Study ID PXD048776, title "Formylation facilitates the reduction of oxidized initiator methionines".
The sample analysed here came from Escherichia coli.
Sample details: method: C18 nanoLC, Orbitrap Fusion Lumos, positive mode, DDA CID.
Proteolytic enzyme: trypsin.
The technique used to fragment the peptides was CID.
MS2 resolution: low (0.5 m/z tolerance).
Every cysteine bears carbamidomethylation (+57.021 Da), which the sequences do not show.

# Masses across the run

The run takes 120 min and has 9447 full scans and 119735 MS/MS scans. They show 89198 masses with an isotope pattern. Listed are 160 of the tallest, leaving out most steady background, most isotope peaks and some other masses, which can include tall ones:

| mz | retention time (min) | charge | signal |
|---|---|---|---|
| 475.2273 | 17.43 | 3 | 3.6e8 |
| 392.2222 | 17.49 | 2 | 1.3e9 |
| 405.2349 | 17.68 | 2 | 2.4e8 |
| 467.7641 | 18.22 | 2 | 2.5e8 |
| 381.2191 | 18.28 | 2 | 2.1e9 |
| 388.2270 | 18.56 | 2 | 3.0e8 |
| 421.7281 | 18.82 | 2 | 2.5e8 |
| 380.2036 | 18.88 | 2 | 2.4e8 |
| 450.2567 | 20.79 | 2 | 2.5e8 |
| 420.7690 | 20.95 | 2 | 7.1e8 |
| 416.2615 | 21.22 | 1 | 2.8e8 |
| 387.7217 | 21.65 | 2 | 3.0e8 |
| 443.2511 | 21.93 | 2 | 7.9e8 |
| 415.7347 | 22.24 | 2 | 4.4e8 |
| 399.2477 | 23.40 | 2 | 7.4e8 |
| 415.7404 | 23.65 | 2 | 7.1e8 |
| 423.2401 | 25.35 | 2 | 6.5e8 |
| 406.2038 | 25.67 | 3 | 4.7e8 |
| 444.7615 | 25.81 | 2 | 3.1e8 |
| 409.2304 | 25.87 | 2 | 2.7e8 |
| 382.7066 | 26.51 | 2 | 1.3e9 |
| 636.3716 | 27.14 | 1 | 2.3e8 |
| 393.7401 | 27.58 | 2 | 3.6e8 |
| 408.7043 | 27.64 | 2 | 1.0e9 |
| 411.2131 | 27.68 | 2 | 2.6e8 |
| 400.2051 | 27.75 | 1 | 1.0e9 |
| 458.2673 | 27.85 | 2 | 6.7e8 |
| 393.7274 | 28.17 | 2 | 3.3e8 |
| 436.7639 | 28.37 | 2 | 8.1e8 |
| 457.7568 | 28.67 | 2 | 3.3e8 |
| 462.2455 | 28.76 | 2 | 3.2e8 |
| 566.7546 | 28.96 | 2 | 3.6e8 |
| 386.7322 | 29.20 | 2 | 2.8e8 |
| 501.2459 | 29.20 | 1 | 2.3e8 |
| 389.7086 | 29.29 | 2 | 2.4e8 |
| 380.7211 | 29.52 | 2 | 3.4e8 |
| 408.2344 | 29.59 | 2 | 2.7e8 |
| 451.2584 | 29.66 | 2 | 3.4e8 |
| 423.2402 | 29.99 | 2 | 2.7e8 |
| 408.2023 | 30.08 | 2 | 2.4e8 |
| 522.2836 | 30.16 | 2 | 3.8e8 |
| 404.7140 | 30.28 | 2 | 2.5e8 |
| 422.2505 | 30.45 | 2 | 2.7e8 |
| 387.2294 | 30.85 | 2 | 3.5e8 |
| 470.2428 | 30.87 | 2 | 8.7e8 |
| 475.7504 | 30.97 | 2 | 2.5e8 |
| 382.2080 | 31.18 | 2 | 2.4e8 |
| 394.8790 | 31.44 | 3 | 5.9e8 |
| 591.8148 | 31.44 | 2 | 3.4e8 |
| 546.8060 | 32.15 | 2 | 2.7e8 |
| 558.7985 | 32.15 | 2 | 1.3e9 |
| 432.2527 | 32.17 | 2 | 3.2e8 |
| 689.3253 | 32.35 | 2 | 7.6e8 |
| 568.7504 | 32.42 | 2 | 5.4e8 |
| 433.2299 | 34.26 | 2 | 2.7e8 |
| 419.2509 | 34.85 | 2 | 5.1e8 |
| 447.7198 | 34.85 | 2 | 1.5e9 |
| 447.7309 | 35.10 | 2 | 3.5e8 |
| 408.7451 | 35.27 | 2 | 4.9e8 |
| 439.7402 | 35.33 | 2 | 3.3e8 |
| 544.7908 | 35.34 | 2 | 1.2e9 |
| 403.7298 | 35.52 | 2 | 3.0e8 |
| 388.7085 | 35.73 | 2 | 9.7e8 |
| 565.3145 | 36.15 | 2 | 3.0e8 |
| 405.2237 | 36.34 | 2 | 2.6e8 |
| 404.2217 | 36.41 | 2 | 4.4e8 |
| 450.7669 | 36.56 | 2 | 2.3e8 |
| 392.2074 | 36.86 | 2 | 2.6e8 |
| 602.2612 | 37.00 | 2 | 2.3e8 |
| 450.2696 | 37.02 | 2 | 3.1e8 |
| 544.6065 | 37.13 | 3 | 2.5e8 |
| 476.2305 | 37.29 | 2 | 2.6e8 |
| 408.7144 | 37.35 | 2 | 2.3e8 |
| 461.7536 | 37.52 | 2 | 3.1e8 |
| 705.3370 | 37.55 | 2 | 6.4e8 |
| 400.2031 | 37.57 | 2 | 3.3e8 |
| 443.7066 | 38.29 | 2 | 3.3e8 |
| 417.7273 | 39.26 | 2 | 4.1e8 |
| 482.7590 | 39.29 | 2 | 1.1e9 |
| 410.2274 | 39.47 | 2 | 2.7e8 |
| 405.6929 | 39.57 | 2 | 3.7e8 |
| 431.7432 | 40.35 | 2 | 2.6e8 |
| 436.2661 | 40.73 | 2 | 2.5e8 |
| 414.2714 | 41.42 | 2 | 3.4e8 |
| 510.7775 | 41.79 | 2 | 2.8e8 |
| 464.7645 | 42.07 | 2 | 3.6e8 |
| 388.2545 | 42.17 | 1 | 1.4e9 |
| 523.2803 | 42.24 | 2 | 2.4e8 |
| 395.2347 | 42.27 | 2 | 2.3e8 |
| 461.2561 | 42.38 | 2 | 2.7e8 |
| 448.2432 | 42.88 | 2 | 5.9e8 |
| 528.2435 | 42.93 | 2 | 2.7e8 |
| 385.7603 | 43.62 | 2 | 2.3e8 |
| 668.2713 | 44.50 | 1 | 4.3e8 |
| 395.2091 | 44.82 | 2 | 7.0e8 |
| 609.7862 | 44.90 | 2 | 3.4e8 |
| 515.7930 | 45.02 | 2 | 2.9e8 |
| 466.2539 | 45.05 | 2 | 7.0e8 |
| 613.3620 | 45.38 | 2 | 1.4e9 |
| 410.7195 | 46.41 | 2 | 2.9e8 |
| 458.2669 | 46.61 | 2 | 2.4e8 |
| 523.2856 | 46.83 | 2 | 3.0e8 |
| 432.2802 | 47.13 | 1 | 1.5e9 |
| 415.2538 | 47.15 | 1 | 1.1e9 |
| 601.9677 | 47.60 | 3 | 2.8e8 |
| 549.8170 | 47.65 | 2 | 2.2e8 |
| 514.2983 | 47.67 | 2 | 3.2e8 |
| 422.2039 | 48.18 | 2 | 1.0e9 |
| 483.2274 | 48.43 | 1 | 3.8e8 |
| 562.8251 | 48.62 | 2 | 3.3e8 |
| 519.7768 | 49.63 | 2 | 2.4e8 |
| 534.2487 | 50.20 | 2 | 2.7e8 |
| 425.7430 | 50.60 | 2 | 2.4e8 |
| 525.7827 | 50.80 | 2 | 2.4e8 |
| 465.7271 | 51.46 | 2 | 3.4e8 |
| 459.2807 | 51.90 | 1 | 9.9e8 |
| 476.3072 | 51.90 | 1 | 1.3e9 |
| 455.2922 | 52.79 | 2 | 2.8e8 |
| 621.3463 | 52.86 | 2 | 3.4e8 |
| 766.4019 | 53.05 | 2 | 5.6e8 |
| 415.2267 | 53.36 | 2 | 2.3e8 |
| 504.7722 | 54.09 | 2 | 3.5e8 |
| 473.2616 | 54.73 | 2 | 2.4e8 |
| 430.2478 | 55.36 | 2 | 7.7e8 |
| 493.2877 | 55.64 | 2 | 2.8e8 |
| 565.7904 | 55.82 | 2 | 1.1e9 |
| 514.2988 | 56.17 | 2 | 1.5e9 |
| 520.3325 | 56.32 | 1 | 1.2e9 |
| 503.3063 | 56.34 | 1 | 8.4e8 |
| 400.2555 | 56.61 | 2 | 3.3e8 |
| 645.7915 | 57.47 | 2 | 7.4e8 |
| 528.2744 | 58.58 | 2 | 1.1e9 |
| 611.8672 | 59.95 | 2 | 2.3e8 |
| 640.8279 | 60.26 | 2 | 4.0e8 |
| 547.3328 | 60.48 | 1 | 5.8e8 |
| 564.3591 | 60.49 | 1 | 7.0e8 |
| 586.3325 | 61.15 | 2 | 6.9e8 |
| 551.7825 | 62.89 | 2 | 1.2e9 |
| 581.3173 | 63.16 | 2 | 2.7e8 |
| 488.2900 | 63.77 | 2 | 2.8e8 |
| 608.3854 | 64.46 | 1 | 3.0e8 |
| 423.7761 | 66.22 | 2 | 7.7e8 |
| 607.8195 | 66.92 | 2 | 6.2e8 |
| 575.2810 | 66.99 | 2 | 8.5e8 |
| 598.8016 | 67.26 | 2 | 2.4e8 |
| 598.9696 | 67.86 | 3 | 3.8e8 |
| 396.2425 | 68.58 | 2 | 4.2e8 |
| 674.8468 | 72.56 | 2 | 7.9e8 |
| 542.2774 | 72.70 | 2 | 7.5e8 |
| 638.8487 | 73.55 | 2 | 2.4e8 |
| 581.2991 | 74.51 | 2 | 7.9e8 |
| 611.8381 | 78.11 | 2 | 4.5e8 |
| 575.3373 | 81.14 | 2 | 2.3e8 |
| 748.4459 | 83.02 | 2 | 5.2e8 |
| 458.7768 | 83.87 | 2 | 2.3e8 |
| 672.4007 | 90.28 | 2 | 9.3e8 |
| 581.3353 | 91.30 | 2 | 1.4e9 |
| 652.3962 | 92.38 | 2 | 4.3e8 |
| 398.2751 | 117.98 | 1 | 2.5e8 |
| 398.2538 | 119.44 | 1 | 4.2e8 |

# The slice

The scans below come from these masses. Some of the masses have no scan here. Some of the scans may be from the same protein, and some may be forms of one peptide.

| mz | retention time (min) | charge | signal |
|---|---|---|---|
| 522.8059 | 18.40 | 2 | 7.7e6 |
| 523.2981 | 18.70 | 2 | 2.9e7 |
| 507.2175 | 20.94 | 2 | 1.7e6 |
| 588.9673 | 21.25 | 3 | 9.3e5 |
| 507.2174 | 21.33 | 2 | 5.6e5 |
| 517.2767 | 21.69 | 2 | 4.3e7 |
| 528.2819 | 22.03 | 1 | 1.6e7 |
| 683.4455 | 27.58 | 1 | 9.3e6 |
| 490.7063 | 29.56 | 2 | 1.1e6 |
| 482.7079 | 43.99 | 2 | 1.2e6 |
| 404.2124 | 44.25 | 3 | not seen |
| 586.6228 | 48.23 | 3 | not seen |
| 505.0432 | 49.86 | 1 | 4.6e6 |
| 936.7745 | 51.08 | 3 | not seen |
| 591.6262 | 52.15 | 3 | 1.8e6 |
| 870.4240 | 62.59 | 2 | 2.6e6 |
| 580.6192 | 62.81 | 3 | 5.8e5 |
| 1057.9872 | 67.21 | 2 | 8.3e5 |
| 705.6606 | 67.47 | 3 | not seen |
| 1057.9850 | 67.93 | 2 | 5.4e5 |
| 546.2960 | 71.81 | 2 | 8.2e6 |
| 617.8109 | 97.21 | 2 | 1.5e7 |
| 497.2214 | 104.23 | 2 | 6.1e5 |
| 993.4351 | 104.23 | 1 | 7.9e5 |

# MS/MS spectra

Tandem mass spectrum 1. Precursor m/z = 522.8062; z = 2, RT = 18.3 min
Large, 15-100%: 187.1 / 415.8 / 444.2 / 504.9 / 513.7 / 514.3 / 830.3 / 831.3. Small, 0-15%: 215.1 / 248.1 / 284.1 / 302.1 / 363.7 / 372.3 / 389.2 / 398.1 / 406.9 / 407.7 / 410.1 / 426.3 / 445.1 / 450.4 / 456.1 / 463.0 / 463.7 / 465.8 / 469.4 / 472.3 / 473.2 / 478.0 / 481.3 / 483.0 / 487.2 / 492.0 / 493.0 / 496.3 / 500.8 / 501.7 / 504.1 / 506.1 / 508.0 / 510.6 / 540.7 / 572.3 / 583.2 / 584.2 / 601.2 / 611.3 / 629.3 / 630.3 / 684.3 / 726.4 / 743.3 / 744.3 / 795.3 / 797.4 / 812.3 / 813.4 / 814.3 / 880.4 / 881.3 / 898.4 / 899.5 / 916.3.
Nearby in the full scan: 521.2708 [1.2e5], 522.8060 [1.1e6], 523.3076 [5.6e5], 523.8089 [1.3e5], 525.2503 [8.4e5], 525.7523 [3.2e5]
Fragment ions: a2 at 187.1, b2 at 215.1, y2 at 248.1, b3 at 302.1, y7++ at 372.3, b4-H2O at 398.1, y8-H2O++ at 406.9, y8++ at 415.8, y4 at 444.2, y4 M+1 at 445.1, y9++ at 472.3, b5 at 473.2, precursor-H2O++ at 513.7, y5 at 572.3, b6-H2O at 583.2, b6 at 601.2, y6 at 629.3, y6 M+1 at 630.3, y7 at 743.3, y7 M+1 at 744.3, b8 at 797.4, y8-H2O at 812.3, y8-NH3 at 813.4, y8-NH3 M+1 at 814.3, y8 at 830.3, y8 M+1 at 831.3, b9-H2O at 880.4, b9 at 898.4, b9 M+1 at 899.5
Proposed peptides:
#1 TLSNGKPVTK: confident
Protein: Malate synthase A (aceB, P08997)

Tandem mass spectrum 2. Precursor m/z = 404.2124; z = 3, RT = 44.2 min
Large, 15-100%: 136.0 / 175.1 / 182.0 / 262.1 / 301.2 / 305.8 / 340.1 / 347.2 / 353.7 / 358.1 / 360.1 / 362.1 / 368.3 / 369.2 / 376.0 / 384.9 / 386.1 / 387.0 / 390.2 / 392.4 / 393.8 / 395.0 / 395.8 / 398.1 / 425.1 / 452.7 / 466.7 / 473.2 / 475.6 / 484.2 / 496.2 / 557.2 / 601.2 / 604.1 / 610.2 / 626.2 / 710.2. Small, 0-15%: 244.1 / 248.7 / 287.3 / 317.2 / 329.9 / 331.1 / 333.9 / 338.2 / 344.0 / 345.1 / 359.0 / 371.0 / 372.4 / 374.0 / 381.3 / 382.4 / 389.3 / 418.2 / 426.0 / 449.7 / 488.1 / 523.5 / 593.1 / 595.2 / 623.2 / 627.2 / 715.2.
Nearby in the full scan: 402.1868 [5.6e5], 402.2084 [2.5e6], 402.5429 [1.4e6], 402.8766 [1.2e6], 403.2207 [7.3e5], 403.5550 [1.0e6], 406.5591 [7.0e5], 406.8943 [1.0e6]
Fragment ions: immonium Y at 136.0, y1 at 175.1, y2 at 262.1, b5++ at 301.2, y5++ at 305.8, b6++ at 358.1, y6++ at 362.1, b7++ at 393.8, precursor-H2O+++ at 398.1, y3 at 425.1, y3 M+1 at 426.0, y8++ at 484.2, b4 at 488.1, y4 at 496.2, b5 at 601.2, y5 at 610.2, b6 at 715.2
Proposed peptides:
#1 DKPFLNAYSR: confident
Protein: Malate synthase A (aceB, P08997)

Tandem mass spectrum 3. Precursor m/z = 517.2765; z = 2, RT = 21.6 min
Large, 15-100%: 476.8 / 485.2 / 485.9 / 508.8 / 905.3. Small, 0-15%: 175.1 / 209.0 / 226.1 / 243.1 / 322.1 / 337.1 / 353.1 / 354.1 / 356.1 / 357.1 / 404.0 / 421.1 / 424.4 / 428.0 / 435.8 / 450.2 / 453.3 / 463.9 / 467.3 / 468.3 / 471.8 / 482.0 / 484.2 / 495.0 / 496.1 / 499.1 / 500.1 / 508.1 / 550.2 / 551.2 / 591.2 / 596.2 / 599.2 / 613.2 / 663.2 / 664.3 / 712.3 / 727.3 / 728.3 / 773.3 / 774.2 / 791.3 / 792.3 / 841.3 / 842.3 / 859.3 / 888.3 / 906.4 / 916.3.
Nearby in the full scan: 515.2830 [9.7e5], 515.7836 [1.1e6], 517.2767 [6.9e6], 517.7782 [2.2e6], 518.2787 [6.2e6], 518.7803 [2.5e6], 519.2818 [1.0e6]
Fragment ions: b2-NH3 at 226.1, b2 at 243.1, b3-NH3 at 354.1, y3 at 421.1, y7++ at 453.3, b4 at 484.2, y4 at 550.2, y4 M+1 at 551.2, b5 at 613.2, y5 at 663.2, y5 M+1 at 664.3, y6 at 791.3, y6 M+1 at 792.3, b7-H2O at 841.3, y7 at 905.3, y7 M+1 at 906.4
Proposed peptides:
#1 KNQLEVM(+15.99)R: confident
Protein: Malate synthase A (aceB, P08997)

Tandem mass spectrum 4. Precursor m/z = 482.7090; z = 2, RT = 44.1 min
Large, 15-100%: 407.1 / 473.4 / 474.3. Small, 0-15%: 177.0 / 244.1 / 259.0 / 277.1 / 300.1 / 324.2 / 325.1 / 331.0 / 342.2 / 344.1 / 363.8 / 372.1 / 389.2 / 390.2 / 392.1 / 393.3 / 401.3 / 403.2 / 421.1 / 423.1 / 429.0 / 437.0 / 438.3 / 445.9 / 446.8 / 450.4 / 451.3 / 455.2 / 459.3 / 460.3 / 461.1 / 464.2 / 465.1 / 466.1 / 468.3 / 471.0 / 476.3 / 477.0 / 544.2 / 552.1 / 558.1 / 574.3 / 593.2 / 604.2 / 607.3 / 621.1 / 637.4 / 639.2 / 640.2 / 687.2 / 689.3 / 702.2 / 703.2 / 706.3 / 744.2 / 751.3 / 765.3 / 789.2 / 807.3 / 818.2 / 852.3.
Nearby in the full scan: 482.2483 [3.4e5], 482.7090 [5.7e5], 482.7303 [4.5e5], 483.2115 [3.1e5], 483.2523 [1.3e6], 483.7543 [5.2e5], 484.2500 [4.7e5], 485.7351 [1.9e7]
Fragment ions: b2 at 259.0, a3 at 344.1, b3 at 372.1, y3 at 407.1, b4 at 429.0, precursor-H2O++ at 473.4, b5 at 558.1, y5 at 593.2, b6 at 687.2, y6-NH3 at 689.3, y6 at 706.3, b7 at 818.2
Proposed peptides:
#1 (-17.03)-QM(+15.99)LGEEMK: confident
Protein: Malate synthase A (aceB, P08997)

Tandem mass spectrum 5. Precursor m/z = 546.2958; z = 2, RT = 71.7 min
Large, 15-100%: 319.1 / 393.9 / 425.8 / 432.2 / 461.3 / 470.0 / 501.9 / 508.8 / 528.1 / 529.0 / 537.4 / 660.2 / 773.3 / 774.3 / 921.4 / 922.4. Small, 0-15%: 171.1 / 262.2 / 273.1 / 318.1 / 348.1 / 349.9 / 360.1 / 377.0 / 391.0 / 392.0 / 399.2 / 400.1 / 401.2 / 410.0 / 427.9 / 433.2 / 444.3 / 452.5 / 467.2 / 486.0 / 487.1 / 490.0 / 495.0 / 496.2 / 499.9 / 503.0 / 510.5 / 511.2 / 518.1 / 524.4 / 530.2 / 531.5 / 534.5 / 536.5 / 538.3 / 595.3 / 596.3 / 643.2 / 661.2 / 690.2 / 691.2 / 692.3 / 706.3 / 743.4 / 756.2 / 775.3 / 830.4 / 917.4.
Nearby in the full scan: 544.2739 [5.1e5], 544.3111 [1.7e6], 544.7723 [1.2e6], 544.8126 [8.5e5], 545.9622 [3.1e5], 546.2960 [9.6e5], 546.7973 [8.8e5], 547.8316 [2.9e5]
Fragment ions: b2 at 171.1, y2 at 262.2, y5++ at 273.1, b3 at 318.1, y3 at 319.1, y4 at 432.2, y4 M+1 at 433.2, y8++ at 461.3, precursor-H2O++ at 537.4, b6-NH3 at 643.2, y6 or b6 at 660.2, b7-NH3 or y7-H2O at 756.2, b7 at 773.3, y7 at 774.3, y7 M+1 at 775.3, b8 at 830.4, b9 at 917.4, y8 at 921.4, y8 M+1 at 922.4
Proposed peptides:
#1 AVFNDILGSR: confident
Protein: Malate synthase A (aceB, P08997)

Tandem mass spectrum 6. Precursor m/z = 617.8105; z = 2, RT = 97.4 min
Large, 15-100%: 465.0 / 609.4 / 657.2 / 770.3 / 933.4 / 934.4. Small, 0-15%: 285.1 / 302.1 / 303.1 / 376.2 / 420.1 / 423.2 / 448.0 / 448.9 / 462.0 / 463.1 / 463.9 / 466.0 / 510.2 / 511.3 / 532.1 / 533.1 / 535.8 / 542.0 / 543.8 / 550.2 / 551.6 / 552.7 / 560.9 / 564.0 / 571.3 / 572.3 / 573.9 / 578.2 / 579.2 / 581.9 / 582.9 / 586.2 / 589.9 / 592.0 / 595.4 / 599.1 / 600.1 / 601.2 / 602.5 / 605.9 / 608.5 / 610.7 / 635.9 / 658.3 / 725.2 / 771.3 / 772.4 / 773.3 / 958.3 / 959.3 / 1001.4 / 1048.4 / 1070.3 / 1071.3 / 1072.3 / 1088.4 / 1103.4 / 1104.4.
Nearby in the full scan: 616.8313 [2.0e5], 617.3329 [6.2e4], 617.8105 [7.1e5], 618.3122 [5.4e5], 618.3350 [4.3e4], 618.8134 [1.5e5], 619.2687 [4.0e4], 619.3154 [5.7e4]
Fragment ions: b2 at 302.1, y3 at 423.2, b3 at 465.0, b3 M+1 at 466.0, y4 at 510.2, y4 M+1 at 511.3, a4 at 550.2, b4 at 578.2, b4 M+1 at 579.2, precursor-H2O++ at 608.5, y5 at 657.2, y5 M+1 at 658.3, b5 at 725.2, y6 at 770.3, y6 M+1 at 771.3, y7 at 933.4, y7 M+1 at 934.4, y8 at 1048.4, b8 at 1088.4
Proposed peptides:
#1 WDYIFSYIK: confident
Protein: Malate synthase A (aceB, P08997)

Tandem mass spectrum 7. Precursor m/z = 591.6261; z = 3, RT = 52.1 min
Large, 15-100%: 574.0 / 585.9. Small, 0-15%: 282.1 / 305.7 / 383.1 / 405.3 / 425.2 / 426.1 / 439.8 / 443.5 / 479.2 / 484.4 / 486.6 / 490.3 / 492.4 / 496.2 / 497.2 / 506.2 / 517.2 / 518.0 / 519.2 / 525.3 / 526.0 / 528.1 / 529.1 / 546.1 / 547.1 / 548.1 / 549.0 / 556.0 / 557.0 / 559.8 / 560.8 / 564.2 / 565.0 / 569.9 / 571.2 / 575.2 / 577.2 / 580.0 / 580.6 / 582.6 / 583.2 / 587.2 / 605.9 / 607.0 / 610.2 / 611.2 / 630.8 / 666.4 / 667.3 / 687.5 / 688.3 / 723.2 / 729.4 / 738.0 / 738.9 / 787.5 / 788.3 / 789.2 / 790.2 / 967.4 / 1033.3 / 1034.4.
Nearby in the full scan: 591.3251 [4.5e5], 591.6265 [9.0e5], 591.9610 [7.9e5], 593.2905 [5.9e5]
Compared with scan 2, this peptide measures about 562.24 Da heavier. Shared peaks include that scan's y3, y4, y5 and y8++.
Fragment ions: y3 at 425.2, y3 M+1 at 426.1, y8++ at 484.4, y12+++ at 492.4, y4 at 496.2, y4 M+1 at 497.2, b10-NH3++ at 574.0, precursor-H2O+++ at 585.9, y10++ at 605.9, y5 at 610.2, y5 M+1 at 611.2, y11++ at 687.5, y12++ at 738.0, y13++ at 787.5, b7-H2O at 788.3
Proposed peptides:
#1 QAVTM(+31.99)DKPFLNAYSR: fairly confident
Protein: Malate synthase A (aceB, P08997)

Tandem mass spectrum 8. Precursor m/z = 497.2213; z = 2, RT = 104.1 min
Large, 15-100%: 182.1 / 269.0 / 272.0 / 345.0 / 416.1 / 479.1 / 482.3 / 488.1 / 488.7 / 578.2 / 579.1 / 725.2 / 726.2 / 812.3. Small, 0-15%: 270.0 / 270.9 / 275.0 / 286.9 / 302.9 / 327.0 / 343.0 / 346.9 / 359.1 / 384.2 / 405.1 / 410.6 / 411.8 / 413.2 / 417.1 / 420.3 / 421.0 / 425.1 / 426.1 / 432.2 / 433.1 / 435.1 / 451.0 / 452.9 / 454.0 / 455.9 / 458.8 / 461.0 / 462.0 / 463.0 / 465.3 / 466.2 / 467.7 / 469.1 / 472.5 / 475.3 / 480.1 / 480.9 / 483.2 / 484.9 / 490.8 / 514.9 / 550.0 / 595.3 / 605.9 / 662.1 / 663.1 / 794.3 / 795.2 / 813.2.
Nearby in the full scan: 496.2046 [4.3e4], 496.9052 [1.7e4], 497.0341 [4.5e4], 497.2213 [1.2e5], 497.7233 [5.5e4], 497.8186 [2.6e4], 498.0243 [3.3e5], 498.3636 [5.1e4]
Against scan 6, the neutral mass is about 241.18 Da lighter. The peaks in common include that scan's b4 and b5. Shifted by that mass: scan 6's y3 to 182.1 (y1 here), y4 to 269.0 (y2 here), y5 to 416.1 (y3 here).
Fragment ions: y1 at 182.1, y2 at 269.0, y3 at 416.1, y3 M+1 at 417.1, precursor-H2O++ at 488.1, b4 at 578.2, b4 M+1 at 579.1, b5 at 725.2, b5 M+1 at 726.2, b6-H2O at 794.3, b6-H2O M+1 at 795.2, b6 at 812.3, b6 M+1 at 813.2
Proposed peptides:
#1 WDYIFSY: fairly confident
Protein: Malate synthase A (aceB, P08997)

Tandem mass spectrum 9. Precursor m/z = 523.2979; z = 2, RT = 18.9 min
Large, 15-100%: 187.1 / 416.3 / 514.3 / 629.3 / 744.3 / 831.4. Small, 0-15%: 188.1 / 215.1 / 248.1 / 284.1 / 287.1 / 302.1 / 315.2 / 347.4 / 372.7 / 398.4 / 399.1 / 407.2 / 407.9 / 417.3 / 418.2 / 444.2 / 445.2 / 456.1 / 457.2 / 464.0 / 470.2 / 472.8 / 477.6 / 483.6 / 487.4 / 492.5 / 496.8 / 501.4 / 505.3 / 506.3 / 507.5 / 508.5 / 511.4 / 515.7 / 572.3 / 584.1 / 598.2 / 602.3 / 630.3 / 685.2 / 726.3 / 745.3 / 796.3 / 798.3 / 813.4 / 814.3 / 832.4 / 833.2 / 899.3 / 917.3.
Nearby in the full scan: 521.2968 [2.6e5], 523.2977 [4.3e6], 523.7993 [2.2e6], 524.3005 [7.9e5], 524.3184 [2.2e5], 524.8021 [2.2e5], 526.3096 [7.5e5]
Compared with scan 1, the neutral mass is about 0.98 Da heavier. The peaks in common include scan 1's b2, b3, y2, y4, y5, y6, y7++ and y8++.
Fragment ions: a2 at 187.1, b2 at 215.1, y2 at 248.1, b3 at 302.1, y6++ at 315.2, y7++ at 372.7, y8-H2O++ at 407.2, y8++ at 416.3, y4 at 444.2, y4 M+1 at 445.2, b5-NH3 at 457.2, y9++ at 472.8, precursor-H2O++ at 514.3, y5 at 572.3, b6 at 602.3, y6 at 629.3, y6 M+1 at 630.3, y7 at 744.3, y7 M+1 at 745.3, b8 at 798.3, y8-H2O at 813.4, y8 at 831.4, y8 M+1 at 832.4, b9 at 899.3
Proposed peptides:
#1 TLSN(+0.98)GKPVTK: confident
Protein: Malate synthase A (aceB, P08997)

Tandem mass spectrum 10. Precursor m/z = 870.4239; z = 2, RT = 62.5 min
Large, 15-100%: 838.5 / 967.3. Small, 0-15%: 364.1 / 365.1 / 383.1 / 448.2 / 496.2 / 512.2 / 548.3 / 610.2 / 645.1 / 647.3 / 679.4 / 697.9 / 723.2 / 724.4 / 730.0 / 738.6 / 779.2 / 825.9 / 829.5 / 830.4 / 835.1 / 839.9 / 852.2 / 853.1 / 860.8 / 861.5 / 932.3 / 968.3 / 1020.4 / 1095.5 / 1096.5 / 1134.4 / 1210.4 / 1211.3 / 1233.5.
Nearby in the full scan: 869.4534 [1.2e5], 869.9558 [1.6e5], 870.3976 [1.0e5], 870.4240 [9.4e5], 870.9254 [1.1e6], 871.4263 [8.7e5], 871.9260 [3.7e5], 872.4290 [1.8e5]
Fragment ions: b4 at 383.1, y4 at 496.2, b5-H2O at 512.2, y9++ at 548.3, y5 at 610.2, y6 at 723.2, y6 M+1 at 724.4, y12++ at 730.0, precursor-H2O++ at 861.5, y8 at 967.3, y8 M+1 at 968.3, y9 at 1095.5, y9 M+1 at 1096.5, y10 at 1210.4, y10 M+1 at 1211.3
Proposed peptides:
#1 (-17.03)-QAVTM(+15.99)DKPFLNAYSR: confident
Protein: Malate synthase A (aceB, P08997)

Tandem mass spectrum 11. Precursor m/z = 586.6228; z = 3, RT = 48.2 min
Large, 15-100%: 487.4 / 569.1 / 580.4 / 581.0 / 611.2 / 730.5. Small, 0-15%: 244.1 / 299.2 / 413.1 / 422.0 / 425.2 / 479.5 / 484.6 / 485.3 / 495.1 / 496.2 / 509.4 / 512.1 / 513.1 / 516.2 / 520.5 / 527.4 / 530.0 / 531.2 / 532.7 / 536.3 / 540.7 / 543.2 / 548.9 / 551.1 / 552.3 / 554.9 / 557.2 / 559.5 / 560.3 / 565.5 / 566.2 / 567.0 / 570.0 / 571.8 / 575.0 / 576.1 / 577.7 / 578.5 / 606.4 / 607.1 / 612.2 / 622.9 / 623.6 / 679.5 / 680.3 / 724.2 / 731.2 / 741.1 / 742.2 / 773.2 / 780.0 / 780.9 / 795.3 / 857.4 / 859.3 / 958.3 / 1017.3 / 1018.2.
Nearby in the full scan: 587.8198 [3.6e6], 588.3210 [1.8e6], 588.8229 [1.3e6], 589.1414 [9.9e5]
Against scan 7, the neutral mass is about 15.01 Da lighter. Shared peaks include that scan's y3, y4 and y10++. Moved by the same mass, divided by the ion's charge: scan 7's y12++ to 730.5, y12+++ to 487.4, y13++ to 780.0.
Fragment ions: y2-H2O at 244.1, b3 at 299.2, y3 at 425.2, y12+++ at 487.4, y4 at 496.2, y9++ at 548.9, b10-H2O++ at 565.5, precursor-H2O+++ at 581.0, y10++ at 606.4, y5 at 611.2, y5 M+1 at 612.2, y6 at 724.2, y12++ at 730.5, y13++ at 780.0
Proposed peptides:
#1 QAVTM(+15.99)DKPFLN(+0.98)AYSR: confident
Protein: Malate synthase A (aceB, P08997)

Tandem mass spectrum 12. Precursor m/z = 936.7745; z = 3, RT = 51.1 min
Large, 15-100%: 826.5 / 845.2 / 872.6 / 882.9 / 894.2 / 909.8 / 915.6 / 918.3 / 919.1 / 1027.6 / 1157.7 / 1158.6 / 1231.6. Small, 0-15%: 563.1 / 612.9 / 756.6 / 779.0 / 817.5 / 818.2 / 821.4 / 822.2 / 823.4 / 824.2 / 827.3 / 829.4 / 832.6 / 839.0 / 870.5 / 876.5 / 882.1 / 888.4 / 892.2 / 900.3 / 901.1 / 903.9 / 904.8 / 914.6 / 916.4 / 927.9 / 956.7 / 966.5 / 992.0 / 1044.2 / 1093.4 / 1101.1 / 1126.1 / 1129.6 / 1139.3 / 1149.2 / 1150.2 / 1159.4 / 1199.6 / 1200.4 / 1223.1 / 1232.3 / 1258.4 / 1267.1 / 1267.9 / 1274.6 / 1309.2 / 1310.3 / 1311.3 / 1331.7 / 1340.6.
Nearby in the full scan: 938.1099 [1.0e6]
Fragment ions: y14-H2O++ at 817.5, y14++ or b9 at 826.5, y7 at 829.4, y23+++ at 845.2, y15++ at 882.9, b25+++ or y24-H2O+++ at 888.4, y24+++ at 894.2, y16++ at 956.7, y8 at 966.5, y17++ at 992.0, y18++ at 1027.6, y19++ at 1101.1, y20++ or a12 at 1129.6, b12 or y21++ at 1157.7, y22++ at 1231.6, y23++ at 1267.1, b24++ at 1274.6
Proposed peptides:
#1 GAFAM(+15.99)GGM(+15.99)AAFIPSKDEEHNNQVLNK: confident
Protein: Malate synthase A (aceB, P08997)

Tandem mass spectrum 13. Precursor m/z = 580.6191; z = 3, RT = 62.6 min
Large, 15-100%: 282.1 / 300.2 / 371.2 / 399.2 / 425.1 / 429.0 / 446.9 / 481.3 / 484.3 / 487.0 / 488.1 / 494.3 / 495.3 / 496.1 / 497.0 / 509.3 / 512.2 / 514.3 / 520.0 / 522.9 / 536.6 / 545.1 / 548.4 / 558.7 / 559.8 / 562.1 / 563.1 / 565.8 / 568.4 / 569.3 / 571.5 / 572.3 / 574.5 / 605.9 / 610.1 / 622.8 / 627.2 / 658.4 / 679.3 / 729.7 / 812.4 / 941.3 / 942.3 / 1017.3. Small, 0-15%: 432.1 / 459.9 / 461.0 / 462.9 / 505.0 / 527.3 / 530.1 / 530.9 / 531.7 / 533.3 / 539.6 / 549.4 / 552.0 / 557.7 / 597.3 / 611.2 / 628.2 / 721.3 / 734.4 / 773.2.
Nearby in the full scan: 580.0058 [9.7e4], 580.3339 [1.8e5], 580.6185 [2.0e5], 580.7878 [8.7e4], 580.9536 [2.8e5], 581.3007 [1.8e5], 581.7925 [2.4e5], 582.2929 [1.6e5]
The same neutral mass as scan 10, in a different charge state and at about the same time. The peaks in common include scan 10's y4, y5, y9++ and y12++.
Fragment ions: b3 at 282.1, y3 at 425.1, y8++ at 484.3, y12+++ at 487.0, y4 at 496.1, b9++ at 509.3, b5-H2O at 512.2, y13+++ at 520.0, b5 at 530.1, y9++ at 548.4, b10++ at 565.8, y10++ at 605.9, y5 at 610.1, y5 M+1 at 611.2, b11++ at 622.8, b6-H2O at 627.2, b6-H2O M+1 at 628.2, b12++ at 658.4, y11++ at 679.3, y12++ at 729.7, b7 at 773.2, b9 at 1017.3
Proposed peptides:
#1 (-17.03)-QAVTM(+15.99)DKPFLNAYSR: confident
Protein: Malate synthase A (aceB, P08997)

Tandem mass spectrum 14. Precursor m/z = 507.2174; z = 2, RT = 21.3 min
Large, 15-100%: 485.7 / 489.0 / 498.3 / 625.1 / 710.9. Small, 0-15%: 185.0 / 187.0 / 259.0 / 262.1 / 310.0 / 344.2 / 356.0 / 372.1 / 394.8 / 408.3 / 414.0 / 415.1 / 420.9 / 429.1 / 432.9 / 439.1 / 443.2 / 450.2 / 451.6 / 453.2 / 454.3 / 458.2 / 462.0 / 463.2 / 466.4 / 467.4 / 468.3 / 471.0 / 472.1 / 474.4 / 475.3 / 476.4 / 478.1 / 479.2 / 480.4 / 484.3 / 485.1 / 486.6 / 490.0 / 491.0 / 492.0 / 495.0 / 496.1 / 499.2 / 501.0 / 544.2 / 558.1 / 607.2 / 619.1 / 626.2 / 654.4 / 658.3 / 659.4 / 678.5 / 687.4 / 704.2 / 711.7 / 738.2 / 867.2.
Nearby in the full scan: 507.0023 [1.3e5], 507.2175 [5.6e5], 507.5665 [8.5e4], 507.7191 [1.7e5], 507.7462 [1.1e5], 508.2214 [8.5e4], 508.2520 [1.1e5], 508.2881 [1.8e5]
Fragment ions: b2-NH3 at 259.0, y2 at 310.0, b3-NH3 at 372.1, b4-NH3 at 429.1, y3 at 439.1, precursor-H2O++ at 498.3, b5-NH3 at 558.1, y5-H2O at 607.2, y5 at 625.1, y5 M+1 at 626.2, b6 at 704.2, y6 at 738.2
Proposed peptides:
#1 QM(+15.99)LGEEM(+31.99)K: fairly confident
Protein: Malate synthase A (aceB, P08997)

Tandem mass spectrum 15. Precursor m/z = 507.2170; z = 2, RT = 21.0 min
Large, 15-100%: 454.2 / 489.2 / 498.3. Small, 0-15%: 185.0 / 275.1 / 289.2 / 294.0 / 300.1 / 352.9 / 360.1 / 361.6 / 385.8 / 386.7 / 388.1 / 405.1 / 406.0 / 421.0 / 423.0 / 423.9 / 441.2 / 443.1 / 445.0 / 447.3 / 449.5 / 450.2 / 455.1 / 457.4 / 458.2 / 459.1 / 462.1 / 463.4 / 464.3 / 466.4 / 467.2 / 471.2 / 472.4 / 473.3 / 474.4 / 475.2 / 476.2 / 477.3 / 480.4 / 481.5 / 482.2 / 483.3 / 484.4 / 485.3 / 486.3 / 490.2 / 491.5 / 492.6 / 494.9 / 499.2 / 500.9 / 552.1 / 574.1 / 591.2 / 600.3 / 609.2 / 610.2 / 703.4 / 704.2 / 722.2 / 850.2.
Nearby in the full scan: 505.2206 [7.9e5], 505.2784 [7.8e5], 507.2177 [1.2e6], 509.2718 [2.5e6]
Fragment ions: b2-NH3 at 275.1, y2 at 294.0, y6++ at 361.6, b3-NH3 at 388.1, y3 at 423.0, y3 M+1 at 423.9, y7++ at 443.1, b4-NH3 at 445.0, b4 at 462.1, precursor-H2O++ at 498.3, y4 at 552.1, b5-NH3 at 574.1, y5 at 609.2, y5 M+1 at 610.2, y6 at 722.2
Proposed peptides:
#1 QM(+31.99)LGEEM(+15.99)K: fairly confident
Protein: Malate synthase A (aceB, P08997)

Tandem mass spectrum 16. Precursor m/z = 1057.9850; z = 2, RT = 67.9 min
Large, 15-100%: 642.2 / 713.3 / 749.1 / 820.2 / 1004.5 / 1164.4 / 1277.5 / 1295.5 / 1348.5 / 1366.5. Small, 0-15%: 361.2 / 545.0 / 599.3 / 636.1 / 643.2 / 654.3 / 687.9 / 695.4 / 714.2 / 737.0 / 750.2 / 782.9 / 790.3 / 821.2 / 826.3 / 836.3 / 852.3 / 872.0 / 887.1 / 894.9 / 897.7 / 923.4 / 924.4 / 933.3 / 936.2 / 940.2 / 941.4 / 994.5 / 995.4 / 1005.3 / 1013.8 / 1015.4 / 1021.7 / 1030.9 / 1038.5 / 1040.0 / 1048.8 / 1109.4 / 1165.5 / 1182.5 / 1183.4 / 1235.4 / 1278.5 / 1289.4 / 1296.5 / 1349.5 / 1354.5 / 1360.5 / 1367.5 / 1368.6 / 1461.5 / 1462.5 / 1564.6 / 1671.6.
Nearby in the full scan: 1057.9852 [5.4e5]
Fragment ions: y3 at 361.2, b6 at 654.3, y6 at 749.1, y6 M+1 at 750.2, y7 at 820.2, y7 M+1 at 821.2, b8 at 826.3, y15++ at 836.3, b9-H2O at 923.4, b9-H2O M+1 at 924.4, y8 at 933.3, b9 at 941.4, precursor-H2O++ at 1048.8, b11-H2O at 1164.4, b11 at 1182.5, b11 M+1 at 1183.4, b12-H2O at 1277.5, y11 at 1289.4, b12 at 1295.5, b12 M+1 at 1296.5, b13-H2O at 1348.5, y12 at 1360.5, b13 at 1366.5, b13 M+1 at 1367.5, y13 at 1461.5, y15 at 1671.6
Proposed peptides:
#1 EQDAPITADQLLAP(+15.99)CDGER: leaning
Protein: Malate synthase A (aceB, P08997), if the peptide is right

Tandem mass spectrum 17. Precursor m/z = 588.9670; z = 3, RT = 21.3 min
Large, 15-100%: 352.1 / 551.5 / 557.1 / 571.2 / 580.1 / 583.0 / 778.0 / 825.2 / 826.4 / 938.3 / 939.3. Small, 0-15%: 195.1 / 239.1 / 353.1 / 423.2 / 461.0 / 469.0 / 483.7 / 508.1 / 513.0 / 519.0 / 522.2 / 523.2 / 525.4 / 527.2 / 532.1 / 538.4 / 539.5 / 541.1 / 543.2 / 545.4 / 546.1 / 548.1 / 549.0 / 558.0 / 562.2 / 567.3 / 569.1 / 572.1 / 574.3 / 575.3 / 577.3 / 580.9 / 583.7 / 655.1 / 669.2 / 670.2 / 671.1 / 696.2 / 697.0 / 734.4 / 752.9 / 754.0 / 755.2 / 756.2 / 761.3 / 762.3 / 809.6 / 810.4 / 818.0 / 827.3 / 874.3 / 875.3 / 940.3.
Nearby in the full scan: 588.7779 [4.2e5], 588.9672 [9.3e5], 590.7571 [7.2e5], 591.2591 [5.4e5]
Fragment ions: y8++ at 483.7, y9-H2O++ at 539.5, y9++ at 548.1, y14+++ at 551.5, b6 or y11++ at 670.2, y12++ at 734.4, b13++ at 752.9, y13++ at 778.0, y14++ at 826.4
Proposed peptides:
#1 IPSKDEEHNNQVLNK: confident
Protein: Malate synthase A (aceB, P08997)

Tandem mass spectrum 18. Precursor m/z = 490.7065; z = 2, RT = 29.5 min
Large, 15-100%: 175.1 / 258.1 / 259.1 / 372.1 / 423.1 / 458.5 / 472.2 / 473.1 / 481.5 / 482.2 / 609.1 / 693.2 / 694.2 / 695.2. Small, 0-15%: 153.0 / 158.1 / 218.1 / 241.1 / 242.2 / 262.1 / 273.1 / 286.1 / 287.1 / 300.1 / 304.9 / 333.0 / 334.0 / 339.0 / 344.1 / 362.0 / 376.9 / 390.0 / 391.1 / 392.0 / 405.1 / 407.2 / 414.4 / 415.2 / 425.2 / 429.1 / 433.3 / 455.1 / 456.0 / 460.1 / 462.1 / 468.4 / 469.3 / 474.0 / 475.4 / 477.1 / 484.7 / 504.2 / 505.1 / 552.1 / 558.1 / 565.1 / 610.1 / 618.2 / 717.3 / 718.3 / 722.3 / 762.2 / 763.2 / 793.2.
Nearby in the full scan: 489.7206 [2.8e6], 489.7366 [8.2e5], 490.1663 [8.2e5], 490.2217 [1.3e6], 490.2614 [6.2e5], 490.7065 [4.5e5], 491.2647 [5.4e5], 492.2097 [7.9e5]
Against scan 4, the neutral mass is about 16.00 Da heavier. The peaks in common include that scan's b3, b4 and b5. Moved by the same mass: that scan's y3 to 423.1, y5 to 609.1, y6 to 722.3.
Fragment ions: a3 at 344.1, b3 at 372.1, y3-H2O at 405.1, y3 at 423.1, b4 at 429.1, precursor-H2O++ at 481.5, y4 at 552.1, b5 at 558.1, y5 at 609.1, y5 M+1 at 610.1, y6 at 722.3
Proposed peptides:
#1 (-17.03)-QM(+15.99)LGEEM(+15.99)K: fairly confident
Protein: Malate synthase A (aceB, P08997)

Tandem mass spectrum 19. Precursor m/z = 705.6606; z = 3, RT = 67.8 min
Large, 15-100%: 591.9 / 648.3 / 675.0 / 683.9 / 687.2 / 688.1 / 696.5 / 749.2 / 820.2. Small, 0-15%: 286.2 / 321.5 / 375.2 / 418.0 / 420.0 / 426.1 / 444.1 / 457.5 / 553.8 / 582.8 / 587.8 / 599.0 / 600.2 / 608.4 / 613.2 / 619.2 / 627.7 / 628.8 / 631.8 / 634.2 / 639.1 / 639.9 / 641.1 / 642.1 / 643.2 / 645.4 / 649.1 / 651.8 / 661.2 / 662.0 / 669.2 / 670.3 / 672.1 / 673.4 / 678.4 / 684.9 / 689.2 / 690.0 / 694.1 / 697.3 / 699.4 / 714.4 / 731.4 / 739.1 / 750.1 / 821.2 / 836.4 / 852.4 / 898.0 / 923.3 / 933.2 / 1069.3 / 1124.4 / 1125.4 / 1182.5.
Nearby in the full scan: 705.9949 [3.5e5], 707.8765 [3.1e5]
Fragment ions: y6++ at 375.2, b4-H2O at 426.1, b4 at 444.1, y10++ at 587.8, b11++ at 591.9, y5-NH3 at 619.2, b12-H2O++ at 639.1, y11++ at 645.4, b12++ at 648.3, b13-H2O++ at 675.0, b13++ at 683.9, y6 at 749.2, y6 M+1 at 750.1, y7 at 820.2, y7 M+1 at 821.2, y15++ at 836.4, b9-H2O at 923.3, y8 at 933.2, b10 at 1069.3, b11 at 1182.5
Proposed peptides:
#1 EQDAPITADQLLAP(+15.99)CDGER: doubtful
Protein: Malate synthase A (aceB, P08997), if the peptide is right

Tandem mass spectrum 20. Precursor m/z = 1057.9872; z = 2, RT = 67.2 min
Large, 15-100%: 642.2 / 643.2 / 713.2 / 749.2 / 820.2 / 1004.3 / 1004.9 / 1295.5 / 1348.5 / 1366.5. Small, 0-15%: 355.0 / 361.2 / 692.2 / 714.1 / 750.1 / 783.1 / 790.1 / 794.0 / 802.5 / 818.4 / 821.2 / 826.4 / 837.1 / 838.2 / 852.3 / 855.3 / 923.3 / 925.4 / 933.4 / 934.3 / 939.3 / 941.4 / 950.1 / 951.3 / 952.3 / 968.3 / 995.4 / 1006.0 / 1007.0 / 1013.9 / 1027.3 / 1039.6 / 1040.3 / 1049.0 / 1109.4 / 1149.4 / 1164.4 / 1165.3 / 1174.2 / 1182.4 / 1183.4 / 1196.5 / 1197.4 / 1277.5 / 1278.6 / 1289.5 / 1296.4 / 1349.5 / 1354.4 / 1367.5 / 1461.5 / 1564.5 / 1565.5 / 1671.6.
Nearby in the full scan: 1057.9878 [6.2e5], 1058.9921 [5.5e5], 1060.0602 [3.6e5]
Fragment ions: b3-H2O at 355.0, y3 at 361.2, y6 at 749.2, y6 M+1 at 750.1, y7 at 820.2, y7 M+1 at 821.2, b8 at 826.4, b9-H2O at 923.3, y8 at 933.4, y8 M+1 at 934.3, b9 at 941.4, precursor-H2O++ at 1049.0, b11-H2O at 1164.4, b11 at 1182.4, b11 M+1 at 1183.4, b12-H2O at 1277.5, y11 at 1289.5, b12 at 1295.5, b12 M+1 at 1296.4, b13-H2O at 1348.5, b13 at 1366.5, b13 M+1 at 1367.5, y15 at 1671.6
Proposed peptides:
#1 EQDAPITADQLLAP(+15.99)CDGER: tentative
Protein: Malate synthase A (aceB, P08997), if the peptide is right

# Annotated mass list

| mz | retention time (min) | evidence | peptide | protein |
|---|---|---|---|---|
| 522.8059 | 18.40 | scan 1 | TLSNGKPVTK | aceB |
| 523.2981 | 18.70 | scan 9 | TLSN(+0.98)GKPVTK | aceB |
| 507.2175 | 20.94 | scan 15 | QM(+31.99)LGEEM(+15.99)K | aceB |
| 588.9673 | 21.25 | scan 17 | IPSKDEEHNNQVLNK | aceB |
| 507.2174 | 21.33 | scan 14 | QM(+15.99)LGEEM(+31.99)K | aceB |
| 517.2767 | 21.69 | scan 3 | KNQLEVM(+15.99)R | aceB |
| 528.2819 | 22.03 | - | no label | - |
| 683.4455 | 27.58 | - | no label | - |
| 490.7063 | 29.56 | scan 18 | (-17.03)-QM(+15.99)LGEEM(+15.99)K | aceB |
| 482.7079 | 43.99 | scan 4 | (-17.03)-QM(+15.99)LGEEMK | aceB |
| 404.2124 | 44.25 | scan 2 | DKPFLNAYSR | aceB |
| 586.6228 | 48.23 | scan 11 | QAVTM(+15.99)DKPFLN(+0.98)AYSR | aceB |
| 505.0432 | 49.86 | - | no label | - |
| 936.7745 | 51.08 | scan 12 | GAFAM(+15.99)GGM(+15.99)AAFIPSKDEEHNNQVLNK | aceB |
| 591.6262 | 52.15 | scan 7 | QAVTM(+31.99)DKPFLNAYSR | aceB |
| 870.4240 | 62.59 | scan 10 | (-17.03)-QAVTM(+15.99)DKPFLNAYSR | aceB |
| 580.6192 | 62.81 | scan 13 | (-17.03)-QAVTM(+15.99)DKPFLNAYSR | aceB |
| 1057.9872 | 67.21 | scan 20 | EQDAPITADQLLAP(+15.99)CDGER (only a guess) | aceB, if the peptide is right |
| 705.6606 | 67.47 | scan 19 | EQDAPITADQLLAP(+15.99)CDGER (only a guess) | aceB, if the peptide is right |
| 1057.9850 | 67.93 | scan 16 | EQDAPITADQLLAP(+15.99)CDGER (uncertain) | aceB, if the peptide is right |
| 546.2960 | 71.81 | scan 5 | AVFNDILGSR | aceB |
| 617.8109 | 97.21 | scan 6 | WDYIFSYIK | aceB |
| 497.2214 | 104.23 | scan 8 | WDYIFSY | aceB |
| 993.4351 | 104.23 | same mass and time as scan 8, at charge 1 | WDYIFSY | aceB |

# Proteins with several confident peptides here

- Scans 1, 2, 3, 4, 5, 6, 7, 8, 9, 10, 11, 12, 13, 14, 15, 17 and 18: 10 peptides of Malate synthase A (aceB, P08997). These scans cover residues 277-285, 299-313, 323-348, 377-394, 467-476 and 481-488 of its 533 residues. Scans 16, 19 and 20 may belong here too.